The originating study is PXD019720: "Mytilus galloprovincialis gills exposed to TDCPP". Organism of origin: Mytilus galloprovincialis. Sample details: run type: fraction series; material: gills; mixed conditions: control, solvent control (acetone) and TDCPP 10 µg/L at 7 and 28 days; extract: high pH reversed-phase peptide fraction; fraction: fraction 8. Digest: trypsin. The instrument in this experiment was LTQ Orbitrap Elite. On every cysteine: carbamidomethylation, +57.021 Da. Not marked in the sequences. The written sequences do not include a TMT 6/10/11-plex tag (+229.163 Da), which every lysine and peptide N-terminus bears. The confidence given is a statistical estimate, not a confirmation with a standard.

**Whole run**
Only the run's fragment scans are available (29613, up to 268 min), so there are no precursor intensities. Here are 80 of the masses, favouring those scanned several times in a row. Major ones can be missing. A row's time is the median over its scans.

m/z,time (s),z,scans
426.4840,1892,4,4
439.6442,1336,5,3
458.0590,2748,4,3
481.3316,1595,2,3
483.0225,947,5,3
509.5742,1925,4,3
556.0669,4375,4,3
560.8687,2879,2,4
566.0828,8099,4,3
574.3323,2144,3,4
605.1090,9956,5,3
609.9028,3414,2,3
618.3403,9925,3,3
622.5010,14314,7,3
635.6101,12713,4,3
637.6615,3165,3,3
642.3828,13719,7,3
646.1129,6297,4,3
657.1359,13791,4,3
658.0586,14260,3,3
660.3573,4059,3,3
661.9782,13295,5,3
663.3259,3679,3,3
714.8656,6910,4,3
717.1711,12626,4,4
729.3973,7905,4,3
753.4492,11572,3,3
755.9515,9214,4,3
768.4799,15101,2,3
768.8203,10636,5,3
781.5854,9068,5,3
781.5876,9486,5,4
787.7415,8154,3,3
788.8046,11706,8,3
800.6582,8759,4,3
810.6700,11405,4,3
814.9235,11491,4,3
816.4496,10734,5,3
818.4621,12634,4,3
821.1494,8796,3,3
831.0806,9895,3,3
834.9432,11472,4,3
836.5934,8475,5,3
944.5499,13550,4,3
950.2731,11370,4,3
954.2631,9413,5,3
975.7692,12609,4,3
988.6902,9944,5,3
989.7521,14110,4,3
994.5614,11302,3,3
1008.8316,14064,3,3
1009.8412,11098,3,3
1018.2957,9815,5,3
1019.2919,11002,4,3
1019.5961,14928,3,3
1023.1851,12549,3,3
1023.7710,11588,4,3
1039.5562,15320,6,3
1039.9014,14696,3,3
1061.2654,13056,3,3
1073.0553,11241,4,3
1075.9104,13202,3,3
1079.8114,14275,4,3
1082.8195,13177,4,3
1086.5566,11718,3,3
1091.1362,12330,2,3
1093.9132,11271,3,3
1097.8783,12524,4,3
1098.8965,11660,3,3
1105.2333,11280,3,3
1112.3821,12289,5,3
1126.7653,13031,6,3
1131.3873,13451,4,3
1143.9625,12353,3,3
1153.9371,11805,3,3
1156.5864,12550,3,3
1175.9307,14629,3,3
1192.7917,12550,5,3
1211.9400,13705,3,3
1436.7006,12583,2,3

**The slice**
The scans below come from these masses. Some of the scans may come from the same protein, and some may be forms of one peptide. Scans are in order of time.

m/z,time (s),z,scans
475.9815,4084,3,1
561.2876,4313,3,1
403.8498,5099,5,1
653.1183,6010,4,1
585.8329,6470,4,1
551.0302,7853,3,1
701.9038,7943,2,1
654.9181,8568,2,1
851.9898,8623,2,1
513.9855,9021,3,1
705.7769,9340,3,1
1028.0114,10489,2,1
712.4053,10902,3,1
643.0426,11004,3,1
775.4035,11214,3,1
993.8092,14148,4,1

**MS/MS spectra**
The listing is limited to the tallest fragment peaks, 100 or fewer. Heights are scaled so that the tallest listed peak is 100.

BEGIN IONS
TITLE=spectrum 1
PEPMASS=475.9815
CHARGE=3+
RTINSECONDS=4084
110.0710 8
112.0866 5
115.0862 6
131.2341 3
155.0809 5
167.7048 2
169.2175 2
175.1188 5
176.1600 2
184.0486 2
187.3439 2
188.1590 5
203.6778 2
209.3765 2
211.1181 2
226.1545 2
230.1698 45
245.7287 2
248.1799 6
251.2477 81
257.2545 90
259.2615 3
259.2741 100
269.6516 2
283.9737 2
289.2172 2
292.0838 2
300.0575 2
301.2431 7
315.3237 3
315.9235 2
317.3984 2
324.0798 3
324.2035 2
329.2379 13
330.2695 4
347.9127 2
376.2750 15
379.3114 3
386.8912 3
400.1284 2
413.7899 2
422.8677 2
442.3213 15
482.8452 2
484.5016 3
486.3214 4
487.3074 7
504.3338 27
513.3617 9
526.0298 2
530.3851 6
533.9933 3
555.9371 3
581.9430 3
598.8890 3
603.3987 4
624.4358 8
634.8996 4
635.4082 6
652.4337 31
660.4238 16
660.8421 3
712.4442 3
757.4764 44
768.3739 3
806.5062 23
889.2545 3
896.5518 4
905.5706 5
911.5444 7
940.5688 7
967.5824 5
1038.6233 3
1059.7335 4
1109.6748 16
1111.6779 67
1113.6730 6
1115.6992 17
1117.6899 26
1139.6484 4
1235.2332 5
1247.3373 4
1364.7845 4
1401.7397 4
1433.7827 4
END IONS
Annotation: 376.2750: y1 +K; 504.3338: y2 +Q; 603.3987: y3 +V; 660.4238: y4 +G; 757.4764: y5 +P; 329.2379: b1 +V; 442.3213: b2 +L; 513.3617: b3 +A; 486.3214: y2-H2O; 487.3074: y2-NH3; 896.5518: y6-NH3; 967.5824: y7-NH3; 652.4337: b4-NH3; 806.5062: b6-NH3; 905.5706: b7-NH3; 301.2431: a1; 112.0866: Imm-R-NH3; 230.1698: whole tag
Suggested sequence: VLARPGVQK [99%]
Source protein: glutathione transferase (MGAL_10B017881, A0A8B6DSG8)

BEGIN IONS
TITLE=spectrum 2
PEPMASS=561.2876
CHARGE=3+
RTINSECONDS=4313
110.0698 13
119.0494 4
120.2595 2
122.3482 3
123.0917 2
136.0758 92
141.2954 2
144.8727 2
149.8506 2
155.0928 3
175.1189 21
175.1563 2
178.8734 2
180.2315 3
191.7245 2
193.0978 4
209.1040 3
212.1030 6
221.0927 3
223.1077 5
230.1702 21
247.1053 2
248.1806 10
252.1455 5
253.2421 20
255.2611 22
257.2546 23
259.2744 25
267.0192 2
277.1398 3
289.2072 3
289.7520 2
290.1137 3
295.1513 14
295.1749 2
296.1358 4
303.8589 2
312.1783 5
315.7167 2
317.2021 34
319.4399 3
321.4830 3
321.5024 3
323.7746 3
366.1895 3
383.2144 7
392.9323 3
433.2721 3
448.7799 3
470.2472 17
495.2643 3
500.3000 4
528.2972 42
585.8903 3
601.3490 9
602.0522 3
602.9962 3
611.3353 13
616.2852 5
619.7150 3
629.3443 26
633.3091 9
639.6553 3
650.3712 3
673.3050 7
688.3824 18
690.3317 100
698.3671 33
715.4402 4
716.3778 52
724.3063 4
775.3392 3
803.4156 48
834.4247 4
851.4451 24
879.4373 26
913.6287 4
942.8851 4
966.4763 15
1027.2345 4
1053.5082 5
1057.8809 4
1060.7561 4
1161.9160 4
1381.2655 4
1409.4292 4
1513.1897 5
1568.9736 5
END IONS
Annotation: 175.1189: y1 +R; 312.1783: y2 +H; 383.2144: y3 +A; 470.2472: y4 +S; 633.3091: y5 +Y; 690.3317: y6 +G; 803.4156: y7 +L; 966.4763: y8 +Y; 1053.5082: y9 +S; 317.2021: b1 +S; 528.2972: b3 +PN; 629.3443: b4 +T; 716.3778: b5 +S; 879.4373: b6 +Y; 295.1513: y2-NH3; 366.1895: y3-NH3; 616.2852: y5-NH3; 673.3050: y6-NH3; 611.3353: b4-H2O; 698.3671: b5-H2O; 289.2072: a1; 500.3000: a3; 601.3490: a4; 688.3824: a5; 851.4451: a6; 193.0978: GY-CO internal; 209.1040: AH internal; 212.1030: PN internal; 221.0927: GY internal; 296.1358: SAH internal; 110.0698: Imm-H; 136.0758: Imm-Y; 230.1702: whole tag
Suggested sequence: SPNTSYLGYSAHR [99%]
Source protein: Fused (MGAL_10B022898, A0A8B6E5F5)

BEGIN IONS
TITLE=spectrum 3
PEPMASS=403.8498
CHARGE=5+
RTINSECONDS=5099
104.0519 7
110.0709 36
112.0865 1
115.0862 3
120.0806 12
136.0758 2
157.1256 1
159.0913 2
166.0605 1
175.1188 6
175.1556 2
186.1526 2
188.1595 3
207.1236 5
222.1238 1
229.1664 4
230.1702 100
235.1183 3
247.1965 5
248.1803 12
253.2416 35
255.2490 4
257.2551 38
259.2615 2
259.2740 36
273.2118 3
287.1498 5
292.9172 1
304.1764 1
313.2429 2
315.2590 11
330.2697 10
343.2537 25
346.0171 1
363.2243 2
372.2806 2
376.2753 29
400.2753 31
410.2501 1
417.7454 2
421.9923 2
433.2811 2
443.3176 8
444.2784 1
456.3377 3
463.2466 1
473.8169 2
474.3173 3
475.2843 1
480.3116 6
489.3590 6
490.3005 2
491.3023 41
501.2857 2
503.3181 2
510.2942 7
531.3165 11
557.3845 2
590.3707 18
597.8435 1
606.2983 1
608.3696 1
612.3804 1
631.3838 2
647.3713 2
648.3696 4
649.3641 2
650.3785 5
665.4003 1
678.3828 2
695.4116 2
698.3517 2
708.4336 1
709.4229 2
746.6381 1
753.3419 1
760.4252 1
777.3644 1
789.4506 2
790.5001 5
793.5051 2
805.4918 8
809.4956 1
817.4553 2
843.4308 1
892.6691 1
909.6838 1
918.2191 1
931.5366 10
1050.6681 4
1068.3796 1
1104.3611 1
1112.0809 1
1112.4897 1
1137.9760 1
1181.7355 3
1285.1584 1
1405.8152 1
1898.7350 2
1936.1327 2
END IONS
Annotation: 376.2753: y1 +K; 491.3023: y2 +D; 590.3707: y3 +V; 474.3173: y4^2 +K; 1181.7355: y6 +PH; 343.2537: b1 +L; 400.2753: b2 +G; 531.3165: b3 +M; 678.3828: b4 +F; 417.7454: b5^2 +R; 931.5366: b6 +P; 817.4553: b5-NH3; 315.2590: a1; 372.2806: a2; 503.3181: a3; 709.4229: HKVD internal; 104.0519: Imm-M; 110.0709: Imm-H; 112.0865: Imm-R-NH3; 120.0806: Imm-F; 230.1702: whole tag
Suggested sequence: LGMFRPHKVDK [99%]
Source protein: Acyl-coenzyme A oxidase (MGAL_10B014494, A0A8B6F498)

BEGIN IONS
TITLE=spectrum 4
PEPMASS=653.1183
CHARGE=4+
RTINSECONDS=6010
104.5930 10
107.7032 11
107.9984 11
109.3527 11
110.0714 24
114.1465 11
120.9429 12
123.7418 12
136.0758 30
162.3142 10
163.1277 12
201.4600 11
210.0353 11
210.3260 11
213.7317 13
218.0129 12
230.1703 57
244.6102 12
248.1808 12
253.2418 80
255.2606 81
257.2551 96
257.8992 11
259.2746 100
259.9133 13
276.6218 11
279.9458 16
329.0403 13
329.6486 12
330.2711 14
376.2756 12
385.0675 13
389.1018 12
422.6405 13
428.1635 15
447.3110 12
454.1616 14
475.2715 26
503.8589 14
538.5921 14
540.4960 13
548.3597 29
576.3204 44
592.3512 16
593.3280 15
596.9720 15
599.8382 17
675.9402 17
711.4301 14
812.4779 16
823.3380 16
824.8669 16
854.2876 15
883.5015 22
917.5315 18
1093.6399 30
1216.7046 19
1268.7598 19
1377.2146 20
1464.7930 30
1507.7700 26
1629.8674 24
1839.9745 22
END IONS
Annotation: 376.2756: y1 +K; 447.3110: y2 +A; 548.3597: y3 +T; 711.4301: y4 +Y; 812.4779: y5 +T; 883.5015: y6 +A; 1093.6399: y8 +PL; 475.2715: b3 +SGT; 576.3204: b4 +T; 110.0714: Imm-H; 136.0758: Imm-Y; 230.1703: whole tag
Suggested sequence: SGTTPHDSFKPLATYTAK [99%]
Source protein: Uncharacterized protein (MGAL_10B084930, A0A8B6HA86)

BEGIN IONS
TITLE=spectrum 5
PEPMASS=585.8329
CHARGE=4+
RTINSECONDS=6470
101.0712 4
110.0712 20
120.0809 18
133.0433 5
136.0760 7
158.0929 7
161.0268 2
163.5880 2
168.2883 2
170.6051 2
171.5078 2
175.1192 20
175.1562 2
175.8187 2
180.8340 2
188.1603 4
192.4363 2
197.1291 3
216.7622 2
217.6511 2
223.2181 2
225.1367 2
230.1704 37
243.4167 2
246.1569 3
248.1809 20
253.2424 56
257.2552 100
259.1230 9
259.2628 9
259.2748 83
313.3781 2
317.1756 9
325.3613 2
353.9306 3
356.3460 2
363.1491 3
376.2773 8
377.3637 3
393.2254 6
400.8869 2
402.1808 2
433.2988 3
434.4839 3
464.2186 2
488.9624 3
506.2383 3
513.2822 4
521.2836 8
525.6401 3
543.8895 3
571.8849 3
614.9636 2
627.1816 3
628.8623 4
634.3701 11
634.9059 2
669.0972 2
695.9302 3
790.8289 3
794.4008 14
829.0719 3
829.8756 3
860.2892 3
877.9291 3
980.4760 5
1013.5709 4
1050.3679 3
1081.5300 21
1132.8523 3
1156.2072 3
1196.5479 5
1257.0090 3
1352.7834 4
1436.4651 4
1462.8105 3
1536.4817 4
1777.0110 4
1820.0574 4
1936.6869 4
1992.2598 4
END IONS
Annotation: 175.1192: y1 +R; 246.1569: y2 +A; 393.2254: y3 +F; 521.2836: y4 +Q; 634.3701: y5 +L; 794.4008: y6 +C; 980.4760: y7 +W; 1081.5300: y8 +T; 1196.5479: y9 +D; 1820.0574: b9; 158.0929: y1-NH3; 101.0712: Imm-Q; 120.0809: Imm-F; 133.0433: Imm-C(cam); 230.1704: whole tag
Suggested sequence: KAEKDTWCLQFAR [99%]
Source protein: Proline iminopeptidase (MGAL_10B006652, A0A8B6FIV8)

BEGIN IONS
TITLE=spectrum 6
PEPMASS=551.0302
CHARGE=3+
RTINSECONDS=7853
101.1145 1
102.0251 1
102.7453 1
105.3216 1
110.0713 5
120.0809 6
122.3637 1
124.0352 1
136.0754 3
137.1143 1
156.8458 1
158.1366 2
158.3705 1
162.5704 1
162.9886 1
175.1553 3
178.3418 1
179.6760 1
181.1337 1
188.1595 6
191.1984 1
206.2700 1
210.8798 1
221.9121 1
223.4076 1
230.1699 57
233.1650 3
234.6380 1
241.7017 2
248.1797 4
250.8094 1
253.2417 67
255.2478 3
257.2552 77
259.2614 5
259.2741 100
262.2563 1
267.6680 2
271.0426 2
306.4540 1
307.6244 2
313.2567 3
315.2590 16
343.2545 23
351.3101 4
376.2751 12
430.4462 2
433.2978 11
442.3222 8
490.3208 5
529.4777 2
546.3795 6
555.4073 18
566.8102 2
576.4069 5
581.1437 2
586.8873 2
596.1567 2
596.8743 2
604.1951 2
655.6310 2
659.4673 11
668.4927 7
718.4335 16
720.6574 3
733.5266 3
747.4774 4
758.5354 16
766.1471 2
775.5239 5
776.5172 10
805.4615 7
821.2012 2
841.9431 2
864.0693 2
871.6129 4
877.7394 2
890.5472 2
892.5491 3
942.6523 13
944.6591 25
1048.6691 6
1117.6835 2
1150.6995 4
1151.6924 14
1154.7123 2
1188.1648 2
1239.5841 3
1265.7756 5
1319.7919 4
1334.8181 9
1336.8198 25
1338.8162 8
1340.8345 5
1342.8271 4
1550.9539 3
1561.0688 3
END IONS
Annotation: 376.2751: y1 +K; 733.5266: y2 +K; 1048.6691: y5 +DSI; 343.2545: b1 +I; 490.3208: b2 +F; 718.4335: b4 +ID; 805.4615: b5 +S; 315.2590: a1; 120.0809: Imm-F; 230.1699: whole tag
Suggested sequence: IFIDSIKK [60%] or LFIDSIKK [30%]
Source protein: Laminin G domain-containing protein (MGAL_10B092396A, A0A8B6CD52)

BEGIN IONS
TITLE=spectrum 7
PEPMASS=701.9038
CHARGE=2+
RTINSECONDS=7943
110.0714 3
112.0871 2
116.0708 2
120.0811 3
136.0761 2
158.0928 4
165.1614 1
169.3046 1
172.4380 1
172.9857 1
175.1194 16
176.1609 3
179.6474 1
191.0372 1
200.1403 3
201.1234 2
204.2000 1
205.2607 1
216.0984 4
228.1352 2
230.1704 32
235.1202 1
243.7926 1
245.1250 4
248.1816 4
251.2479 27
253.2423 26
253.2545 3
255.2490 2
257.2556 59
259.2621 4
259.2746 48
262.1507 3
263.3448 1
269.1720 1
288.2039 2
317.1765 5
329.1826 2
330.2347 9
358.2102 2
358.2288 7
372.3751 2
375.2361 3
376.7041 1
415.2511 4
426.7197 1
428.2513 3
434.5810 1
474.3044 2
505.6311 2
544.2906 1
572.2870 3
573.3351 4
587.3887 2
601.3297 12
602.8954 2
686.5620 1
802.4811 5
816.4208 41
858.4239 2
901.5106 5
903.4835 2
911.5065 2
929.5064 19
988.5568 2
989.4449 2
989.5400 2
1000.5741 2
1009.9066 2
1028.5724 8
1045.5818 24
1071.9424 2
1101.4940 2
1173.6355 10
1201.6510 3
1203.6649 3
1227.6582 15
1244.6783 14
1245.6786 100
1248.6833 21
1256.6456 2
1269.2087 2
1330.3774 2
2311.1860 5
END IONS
Annotation: 175.1194: y1 +R; 262.1507: y2 +S; 375.2361: y3 +L; 474.3044: y4 +V; 587.3887: y5 +I; 802.4811: y7 +TN; 988.5568: y8 +W; 1045.5818: y9 +G; 358.2288: b1 +Q; 415.2511: b2 +G; 601.3297: b3 +W; 816.4208: b5 +TN; 929.5064: b6 +I; 1028.5724: b7 +V; 158.0928: y1-NH3; 245.1250: y2-NH3; 358.2102: y3-NH3; 330.2347: a1; 573.3351: a3; 901.5106: a6; 1000.5741: a7; 329.1826: TNI internal; 428.2513: TNIV internal; 112.0871: Imm-R-NH3; 230.1704: whole tag
Suggested sequence: QGWTNIVLSR [99%]
Source protein: Laminin G domain-containing protein (MGAL_10B092396A, A0A8B6CD52)

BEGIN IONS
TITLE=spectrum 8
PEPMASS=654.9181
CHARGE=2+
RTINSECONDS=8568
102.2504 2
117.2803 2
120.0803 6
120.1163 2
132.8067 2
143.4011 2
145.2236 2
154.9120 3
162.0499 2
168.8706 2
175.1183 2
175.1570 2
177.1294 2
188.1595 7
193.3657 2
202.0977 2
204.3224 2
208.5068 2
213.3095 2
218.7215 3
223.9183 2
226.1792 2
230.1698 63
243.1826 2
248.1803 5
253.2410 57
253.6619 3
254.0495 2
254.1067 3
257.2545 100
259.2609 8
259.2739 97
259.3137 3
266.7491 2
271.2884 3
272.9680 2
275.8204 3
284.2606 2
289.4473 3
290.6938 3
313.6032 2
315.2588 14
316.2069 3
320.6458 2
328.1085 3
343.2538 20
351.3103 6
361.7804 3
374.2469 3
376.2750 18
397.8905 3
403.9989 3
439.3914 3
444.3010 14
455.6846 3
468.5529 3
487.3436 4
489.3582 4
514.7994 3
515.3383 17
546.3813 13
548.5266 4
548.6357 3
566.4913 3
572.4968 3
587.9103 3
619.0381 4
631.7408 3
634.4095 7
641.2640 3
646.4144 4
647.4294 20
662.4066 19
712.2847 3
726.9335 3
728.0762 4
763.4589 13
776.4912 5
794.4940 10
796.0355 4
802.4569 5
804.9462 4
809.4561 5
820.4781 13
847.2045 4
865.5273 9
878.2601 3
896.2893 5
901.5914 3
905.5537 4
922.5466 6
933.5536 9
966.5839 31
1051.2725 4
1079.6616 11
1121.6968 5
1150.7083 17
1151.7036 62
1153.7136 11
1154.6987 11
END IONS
Annotation: 376.2750: y1 +K; 489.3582: y2 +L; 546.3813: y3 +G; 647.4294: y4 +T; 794.4940: y5 +F; 865.5273: y6 +A; 966.5839: y7 +T; 343.2538: b1 +L; 444.3010: b2 +T; 515.3383: b3 +A; 662.4066: b4 +F; 763.4589: b5 +T; 820.4781: b6 +G; 933.5536: b7 +L; 776.4912: y5-H2O; 802.4569: b6-H2O; 315.2588: a1; 487.3436: a3; 634.4095: a4; 120.0803: Imm-F; 230.1698: whole tag
Suggested sequence: LTAFTGLK [99%]
Source protein: Laminin G domain-containing protein (MGAL_10B092396A, A0A8B6CD52)

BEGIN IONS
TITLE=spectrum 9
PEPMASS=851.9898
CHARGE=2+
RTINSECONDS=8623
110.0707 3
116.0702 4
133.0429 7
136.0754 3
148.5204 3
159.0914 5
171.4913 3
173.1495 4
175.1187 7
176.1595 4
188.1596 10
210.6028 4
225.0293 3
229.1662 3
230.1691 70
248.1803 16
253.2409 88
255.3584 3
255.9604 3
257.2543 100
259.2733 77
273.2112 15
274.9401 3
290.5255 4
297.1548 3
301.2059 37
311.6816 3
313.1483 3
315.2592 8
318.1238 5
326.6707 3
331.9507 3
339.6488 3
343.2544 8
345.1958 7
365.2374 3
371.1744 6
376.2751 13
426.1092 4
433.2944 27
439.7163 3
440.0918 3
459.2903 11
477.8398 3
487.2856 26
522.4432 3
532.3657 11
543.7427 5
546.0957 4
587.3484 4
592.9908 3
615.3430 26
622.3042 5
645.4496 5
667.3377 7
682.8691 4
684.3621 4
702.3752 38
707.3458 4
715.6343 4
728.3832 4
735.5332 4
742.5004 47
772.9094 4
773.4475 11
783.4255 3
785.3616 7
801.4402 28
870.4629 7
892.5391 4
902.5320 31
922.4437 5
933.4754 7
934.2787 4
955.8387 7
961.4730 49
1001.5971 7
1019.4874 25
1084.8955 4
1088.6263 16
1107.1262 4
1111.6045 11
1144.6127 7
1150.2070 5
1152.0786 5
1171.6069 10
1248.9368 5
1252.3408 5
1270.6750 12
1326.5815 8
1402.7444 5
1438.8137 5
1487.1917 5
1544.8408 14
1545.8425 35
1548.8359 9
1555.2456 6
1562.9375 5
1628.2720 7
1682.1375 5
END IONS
Annotation: 376.2751: y1 +K; 433.2944: y2 +G; 532.3657: y3 +V; 645.4496: y4 +L; 742.5004: y5 +P; 902.5320: y6 +C; 1001.5971: y7 +V; 1088.6263: y8 +S; 301.2059: b1 +A; 487.2856: b2 +W; 615.3430: b3 +Q; 702.3752: b4 +S; 801.4402: b5 +V; 961.4730: b6 +C; 1171.6069: b8 +PL; 1270.6750: b9 +V; 684.3621: b4-H2O; 783.4255: b5-H2O; 273.2112: a1; 459.2903: a2; 587.3484: a3; 773.4475: a5; 933.4754: a6; 371.1744: CPL internal; 133.0429: Imm-C(cam); 159.0914: Imm-W; 230.1691: whole tag
Suggested sequence: AWQSVCPLVGK [99%]
Source protein: CYRIA/CYRIB Rac1 binding domain-containing protein (MGAL_10B050588, A0A8B6FTK4)

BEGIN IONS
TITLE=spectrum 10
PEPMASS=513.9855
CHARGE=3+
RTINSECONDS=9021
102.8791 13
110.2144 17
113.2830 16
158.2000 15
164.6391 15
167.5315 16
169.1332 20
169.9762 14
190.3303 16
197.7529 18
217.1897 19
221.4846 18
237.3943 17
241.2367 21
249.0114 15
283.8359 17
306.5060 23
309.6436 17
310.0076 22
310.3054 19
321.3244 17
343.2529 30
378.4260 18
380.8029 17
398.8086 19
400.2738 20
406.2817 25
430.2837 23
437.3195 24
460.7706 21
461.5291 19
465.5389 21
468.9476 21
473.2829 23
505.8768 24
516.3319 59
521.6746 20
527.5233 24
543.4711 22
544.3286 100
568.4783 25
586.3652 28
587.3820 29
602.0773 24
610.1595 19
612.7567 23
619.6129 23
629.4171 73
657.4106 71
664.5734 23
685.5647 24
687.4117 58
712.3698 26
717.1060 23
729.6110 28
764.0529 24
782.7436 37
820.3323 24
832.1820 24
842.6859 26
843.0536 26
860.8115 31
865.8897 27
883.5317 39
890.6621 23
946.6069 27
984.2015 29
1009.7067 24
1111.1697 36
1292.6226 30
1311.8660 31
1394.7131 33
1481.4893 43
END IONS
Annotation: 473.2829: y4; 586.3652: y5 +I; 687.4117: y6 +T; 883.5317: y8 +PV; 343.2529: b1 +L; 430.2837: b2 +S; 544.3286: b3 +N; 657.4106: b4 +I; 516.3319: a3; 629.4171: a4
Suggested sequence: LSNIPVTIIQGR [99%]
Source protein: Proline iminopeptidase (MGAL_10B006652, A0A8B6FIV8)

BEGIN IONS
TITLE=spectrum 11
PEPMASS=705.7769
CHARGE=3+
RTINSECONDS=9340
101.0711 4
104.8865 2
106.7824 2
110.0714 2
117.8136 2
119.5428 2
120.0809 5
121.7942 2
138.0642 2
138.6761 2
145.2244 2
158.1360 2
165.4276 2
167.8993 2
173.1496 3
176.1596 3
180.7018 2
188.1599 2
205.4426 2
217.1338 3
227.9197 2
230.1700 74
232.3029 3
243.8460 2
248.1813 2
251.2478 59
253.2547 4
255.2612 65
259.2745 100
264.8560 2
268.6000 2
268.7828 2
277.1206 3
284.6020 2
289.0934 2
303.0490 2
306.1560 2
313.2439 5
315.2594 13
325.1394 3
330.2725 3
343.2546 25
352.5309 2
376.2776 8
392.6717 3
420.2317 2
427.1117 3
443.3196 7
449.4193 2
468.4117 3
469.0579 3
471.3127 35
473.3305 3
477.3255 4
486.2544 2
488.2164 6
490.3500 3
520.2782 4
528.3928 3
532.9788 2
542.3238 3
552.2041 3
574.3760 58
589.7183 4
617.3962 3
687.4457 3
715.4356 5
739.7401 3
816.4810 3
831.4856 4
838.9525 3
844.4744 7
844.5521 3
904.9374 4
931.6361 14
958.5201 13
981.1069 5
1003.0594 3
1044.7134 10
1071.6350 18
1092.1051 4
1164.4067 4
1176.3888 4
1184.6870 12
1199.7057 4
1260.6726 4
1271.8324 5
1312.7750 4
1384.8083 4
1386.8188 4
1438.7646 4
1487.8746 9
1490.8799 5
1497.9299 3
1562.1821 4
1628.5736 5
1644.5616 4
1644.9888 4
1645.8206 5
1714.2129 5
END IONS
Annotation: 376.2776: y1 +K; 477.3255: y2 +T; 574.3760: y3 +P; 931.6361: y4 +K; 1044.7134: y5 +L; 1271.8324: y7 +NL; 1644.9888: y10 +PFE; 343.2546: b1 +L; 471.3127: b2 +Q; 715.4356: b4 +PF; 844.4744: b5 +E; 958.5201: b6 +N; 1184.6870: b8 +LL; 315.2594: a1; 443.3196: a2; 816.4810: a5; 488.2164: PFEN internal; 101.0711: Imm-Q; 120.0809: Imm-F; 230.1700: whole tag
Suggested sequence: LQPFENLLKPTK [99%]
Source protein: glutathione transferase (MGAL_10B017881, A0A8B6DSG8)

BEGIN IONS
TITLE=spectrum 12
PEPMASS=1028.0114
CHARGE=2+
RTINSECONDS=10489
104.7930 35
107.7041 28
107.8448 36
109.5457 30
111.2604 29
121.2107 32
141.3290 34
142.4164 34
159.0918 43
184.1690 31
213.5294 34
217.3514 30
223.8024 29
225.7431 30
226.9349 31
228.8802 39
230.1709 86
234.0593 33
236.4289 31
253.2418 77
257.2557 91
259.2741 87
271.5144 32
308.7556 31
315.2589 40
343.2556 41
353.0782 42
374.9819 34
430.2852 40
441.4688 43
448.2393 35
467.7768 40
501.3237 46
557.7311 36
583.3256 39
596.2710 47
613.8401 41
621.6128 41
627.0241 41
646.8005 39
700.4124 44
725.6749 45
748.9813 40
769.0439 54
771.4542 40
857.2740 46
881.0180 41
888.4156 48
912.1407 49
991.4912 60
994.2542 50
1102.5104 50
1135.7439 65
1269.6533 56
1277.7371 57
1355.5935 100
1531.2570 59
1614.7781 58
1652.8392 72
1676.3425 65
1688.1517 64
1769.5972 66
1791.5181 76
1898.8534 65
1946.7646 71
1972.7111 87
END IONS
Annotation: 1355.5935: y11; 343.2556: b1 +L; 430.2852: b2 +S; 501.3237: b3 +A; 700.4124: b5 +AQ; 771.4542: b6 +A; 315.2589: a1; 159.0918: Imm-W; 230.1709: whole tag
Suggested sequence: LSAAQAWSTWEMTTSR [90%]
Source protein: Proline iminopeptidase (MGAL_10B006652, A0A8B6FIV8)

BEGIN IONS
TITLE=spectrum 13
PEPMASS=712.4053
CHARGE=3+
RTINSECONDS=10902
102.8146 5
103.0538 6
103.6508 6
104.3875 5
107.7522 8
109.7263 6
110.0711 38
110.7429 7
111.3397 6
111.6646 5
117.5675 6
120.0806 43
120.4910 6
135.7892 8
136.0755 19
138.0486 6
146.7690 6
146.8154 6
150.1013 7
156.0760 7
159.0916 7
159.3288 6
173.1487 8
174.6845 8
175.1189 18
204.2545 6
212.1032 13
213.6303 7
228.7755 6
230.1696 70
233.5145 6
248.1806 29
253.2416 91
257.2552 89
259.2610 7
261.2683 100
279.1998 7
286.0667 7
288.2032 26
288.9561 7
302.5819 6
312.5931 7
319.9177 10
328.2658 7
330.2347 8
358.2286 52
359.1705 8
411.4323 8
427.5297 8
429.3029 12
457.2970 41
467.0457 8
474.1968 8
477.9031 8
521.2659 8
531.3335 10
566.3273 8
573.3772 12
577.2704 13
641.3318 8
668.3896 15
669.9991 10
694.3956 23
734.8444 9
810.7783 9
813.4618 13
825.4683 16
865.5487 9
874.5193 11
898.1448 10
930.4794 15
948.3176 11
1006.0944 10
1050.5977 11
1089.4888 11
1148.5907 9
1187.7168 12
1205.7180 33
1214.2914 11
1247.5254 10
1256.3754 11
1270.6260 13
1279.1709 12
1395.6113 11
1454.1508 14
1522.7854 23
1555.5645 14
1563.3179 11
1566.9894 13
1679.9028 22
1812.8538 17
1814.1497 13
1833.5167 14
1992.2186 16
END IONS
Annotation: 175.1189: y1 +R; 874.5193: y5; 1205.7180: y8 +AFL; 358.2286: b1 +Q; 457.2970: b2 +V; 668.3896: b4 +PN; 930.4794: b6 +FD; 1148.5907: b8 +AF; 1187.7168: y8-H2O; 330.2347: a1; 429.3029: a2; 120.0806: Imm-F; 230.1696: whole tag
Suggested sequence: QVPNFDAFLNDLKR [99%]
Source protein: Doublecortin domain-containing protein (MGAL_10B075955, A0A8B6D304)

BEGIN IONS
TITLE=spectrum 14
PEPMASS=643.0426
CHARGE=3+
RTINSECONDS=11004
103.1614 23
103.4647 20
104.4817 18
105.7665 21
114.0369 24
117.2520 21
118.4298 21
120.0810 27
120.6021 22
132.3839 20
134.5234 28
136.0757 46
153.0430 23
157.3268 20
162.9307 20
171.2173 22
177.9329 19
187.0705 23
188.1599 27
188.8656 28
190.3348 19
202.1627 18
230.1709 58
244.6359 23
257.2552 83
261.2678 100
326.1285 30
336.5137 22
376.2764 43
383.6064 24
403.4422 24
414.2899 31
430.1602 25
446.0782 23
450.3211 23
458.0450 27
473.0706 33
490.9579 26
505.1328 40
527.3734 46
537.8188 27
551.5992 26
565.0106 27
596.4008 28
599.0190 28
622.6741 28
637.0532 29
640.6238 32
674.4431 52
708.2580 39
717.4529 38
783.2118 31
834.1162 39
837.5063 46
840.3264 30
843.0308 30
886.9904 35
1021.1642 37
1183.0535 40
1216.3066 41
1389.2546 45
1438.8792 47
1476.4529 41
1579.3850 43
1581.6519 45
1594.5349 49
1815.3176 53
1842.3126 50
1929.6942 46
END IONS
Annotation: 376.2764: y1 +K; 717.4529: y4 +PML; 414.2899: b2 +IA; 527.3734: b3 +L; 674.4431: b4 +F; 837.5063: b5 +Y; 120.0810: Imm-F; 136.0757: Imm-Y; 230.1709: whole tag
Suggested sequence: IALFYANSTPMLK [90%]
Source protein: CYRIA/CYRIB Rac1 binding domain-containing protein (MGAL_10B050588, A0A8B6FTK4)

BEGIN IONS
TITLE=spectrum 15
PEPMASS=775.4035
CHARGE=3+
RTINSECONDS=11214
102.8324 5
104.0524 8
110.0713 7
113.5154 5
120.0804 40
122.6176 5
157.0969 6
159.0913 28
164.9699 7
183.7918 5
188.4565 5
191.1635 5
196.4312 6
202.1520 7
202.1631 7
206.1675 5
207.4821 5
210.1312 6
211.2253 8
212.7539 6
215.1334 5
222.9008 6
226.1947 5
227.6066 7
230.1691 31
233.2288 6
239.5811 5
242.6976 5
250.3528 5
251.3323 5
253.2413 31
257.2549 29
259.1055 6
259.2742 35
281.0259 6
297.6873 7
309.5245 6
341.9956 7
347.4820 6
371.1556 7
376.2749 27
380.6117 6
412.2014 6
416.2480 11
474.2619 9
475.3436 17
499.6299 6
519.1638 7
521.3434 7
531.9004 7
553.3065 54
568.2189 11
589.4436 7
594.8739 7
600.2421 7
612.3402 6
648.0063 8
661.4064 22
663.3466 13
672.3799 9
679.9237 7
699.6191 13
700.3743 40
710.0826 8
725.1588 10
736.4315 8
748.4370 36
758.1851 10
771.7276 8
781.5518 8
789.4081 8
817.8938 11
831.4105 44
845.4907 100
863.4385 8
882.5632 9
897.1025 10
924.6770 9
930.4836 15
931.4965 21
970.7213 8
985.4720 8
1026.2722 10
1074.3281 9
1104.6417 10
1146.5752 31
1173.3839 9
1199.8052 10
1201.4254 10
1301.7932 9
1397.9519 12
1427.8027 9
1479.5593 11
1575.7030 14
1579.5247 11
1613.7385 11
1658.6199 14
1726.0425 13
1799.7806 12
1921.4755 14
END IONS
Annotation: 376.2749: y1 +K; 475.3436: y2 +V; 661.4064: y4 +GE; 748.4370: y5 +S; 845.4907: y6 +P; 416.2480: b1 +W; 553.3065: b2 +H; 700.3743: b3 +F; 831.4105: b4 +M; 930.4836: b5 +V; 1146.5752: b7-H2O; 672.3799: a3; 371.1556: EPSG internal; 104.0524: Imm-M; 110.0713: Imm-H; 120.0804: Imm-F; 159.0913: Imm-W; 230.1691: whole tag
Suggested sequence: WHFMVFSWEPSGEVK [99%]
Source protein: Laminin G domain-containing protein (MGAL_10B092396A, A0A8B6CD52)

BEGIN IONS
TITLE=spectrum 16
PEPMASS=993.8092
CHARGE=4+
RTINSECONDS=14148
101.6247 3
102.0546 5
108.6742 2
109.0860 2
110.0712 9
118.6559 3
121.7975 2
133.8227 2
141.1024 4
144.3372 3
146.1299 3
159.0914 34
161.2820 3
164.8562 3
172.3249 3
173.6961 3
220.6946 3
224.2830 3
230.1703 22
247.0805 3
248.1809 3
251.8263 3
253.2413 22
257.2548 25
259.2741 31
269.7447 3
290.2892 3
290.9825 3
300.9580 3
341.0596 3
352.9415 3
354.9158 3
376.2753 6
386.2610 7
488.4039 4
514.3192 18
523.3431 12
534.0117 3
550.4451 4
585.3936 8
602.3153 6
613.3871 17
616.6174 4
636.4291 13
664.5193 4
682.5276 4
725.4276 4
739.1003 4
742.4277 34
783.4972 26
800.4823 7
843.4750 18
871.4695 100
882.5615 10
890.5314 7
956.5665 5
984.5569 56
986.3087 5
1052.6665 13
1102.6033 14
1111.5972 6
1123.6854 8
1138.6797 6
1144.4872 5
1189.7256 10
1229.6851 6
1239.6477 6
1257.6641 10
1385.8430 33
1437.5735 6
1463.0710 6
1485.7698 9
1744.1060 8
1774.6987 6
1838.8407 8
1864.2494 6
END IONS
Annotation: 376.2753: y1 +K; 523.3431: y2 +F; 636.4291: y3 +L; 783.4972: y4 +F; 882.5615: y5 +V; 1052.6665: y7 +GL; 1189.7256: y8 +H; 1385.8430: y10 +PV; 386.2610: b2 +GV; 514.3192: b3 +Q; 613.3871: b4 +V; 742.4277: b5 +E; 871.4695: b6 +E; 984.5569: b7 +I; 1257.6641: b9 +WS; 1485.7698: b11 +LD; 1239.6477: b9-H2O; 585.3936: a4; 843.4750: a6; 102.0546: Imm-E; 110.0712: Imm-H; 159.0914: Imm-W; 230.1703: whole tag
Suggested sequence: GVQVEEIWSLDPDSFANLKPVHGLVFLFK [99%]
Source protein: Ubiquitin carboxyl-terminal hydrolase (MGAL_10B093906, A0A8B6C5W8)

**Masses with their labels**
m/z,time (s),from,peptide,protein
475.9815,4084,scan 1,VLARPGVQK,glutathione transferase (A0A8B6DSG8)
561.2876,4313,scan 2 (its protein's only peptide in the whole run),SPNTSYLGYSAHR,Fused (A0A8B6E5F5) (rests on one peptide)
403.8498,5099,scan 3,LGMFRPHKVDK,Acyl-coenzyme A oxidase (A0A8B6F498)
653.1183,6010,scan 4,SGTTPHDSFKPLATYTAK,Uncharacterized protein (A0A8B6HA86)
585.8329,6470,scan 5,KAEKDTWCLQFAR,Proline iminopeptidase (A0A8B6FIV8)
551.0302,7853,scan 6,IFIDSIKK (I or L uncertain),Laminin G domain-containing protein (A0A8B6CD52)
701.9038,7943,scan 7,QGWTNIVLSR,Laminin G domain-containing protein (A0A8B6CD52)
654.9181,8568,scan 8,LTAFTGLK,Laminin G domain-containing protein (A0A8B6CD52)
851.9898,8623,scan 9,AWQSVCPLVGK,CYRIA/CYRIB Rac1 binding domain-containing protein (A0A8B6FTK4)
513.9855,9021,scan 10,LSNIPVTIIQGR,Proline iminopeptidase (A0A8B6FIV8)
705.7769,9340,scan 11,LQPFENLLKPTK,glutathione transferase (A0A8B6DSG8)
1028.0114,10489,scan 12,LSAAQAWSTWEMTTSR,Proline iminopeptidase (A0A8B6FIV8)
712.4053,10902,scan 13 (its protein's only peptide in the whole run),QVPNFDAFLNDLKR,Doublecortin domain-containing protein (A0A8B6D304) (rests on one peptide)
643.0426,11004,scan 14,IALFYANSTPMLK,CYRIA/CYRIB Rac1 binding domain-containing protein (A0A8B6FTK4)
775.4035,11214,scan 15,WHFMVFSWEPSGEVK,Laminin G domain-containing protein (A0A8B6CD52)
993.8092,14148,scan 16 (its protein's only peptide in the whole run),GVQVEEIWSLDPDSFANLKPVHGLVFLFK,Ubiquitin carboxyl-terminal hydrolase (A0A8B6C5W8) (rests on one peptide)

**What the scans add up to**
- Scans 1 and 11: 2 peptides of glutathione transferase (MGAL_10B017881, A0A8B6DSG8). These scans cover residues 126-137 and 180-188 of its 206 residues.
- Scans 5, 10 and 12: 3 peptides of Proline iminopeptidase (MGAL_10B006652, A0A8B6FIV8). These scans cover residues 194-209, 219-231 and 256-267 of its 318 residues.
- Scans 6, 7, 8 and 15: 4 peptides of Laminin G domain-containing protein (MGAL_10B092396A, A0A8B6CD52). These scans cover residues 92-114, 173-182 and 229-236 of its 352 residues.
- Scans 9 and 14: 2 peptides of CYRIA/CYRIB Rac1 binding domain-containing protein (MGAL_10B050588, A0A8B6FTK4). These scans cover residues 80-90 and 188-200 of its 327 residues.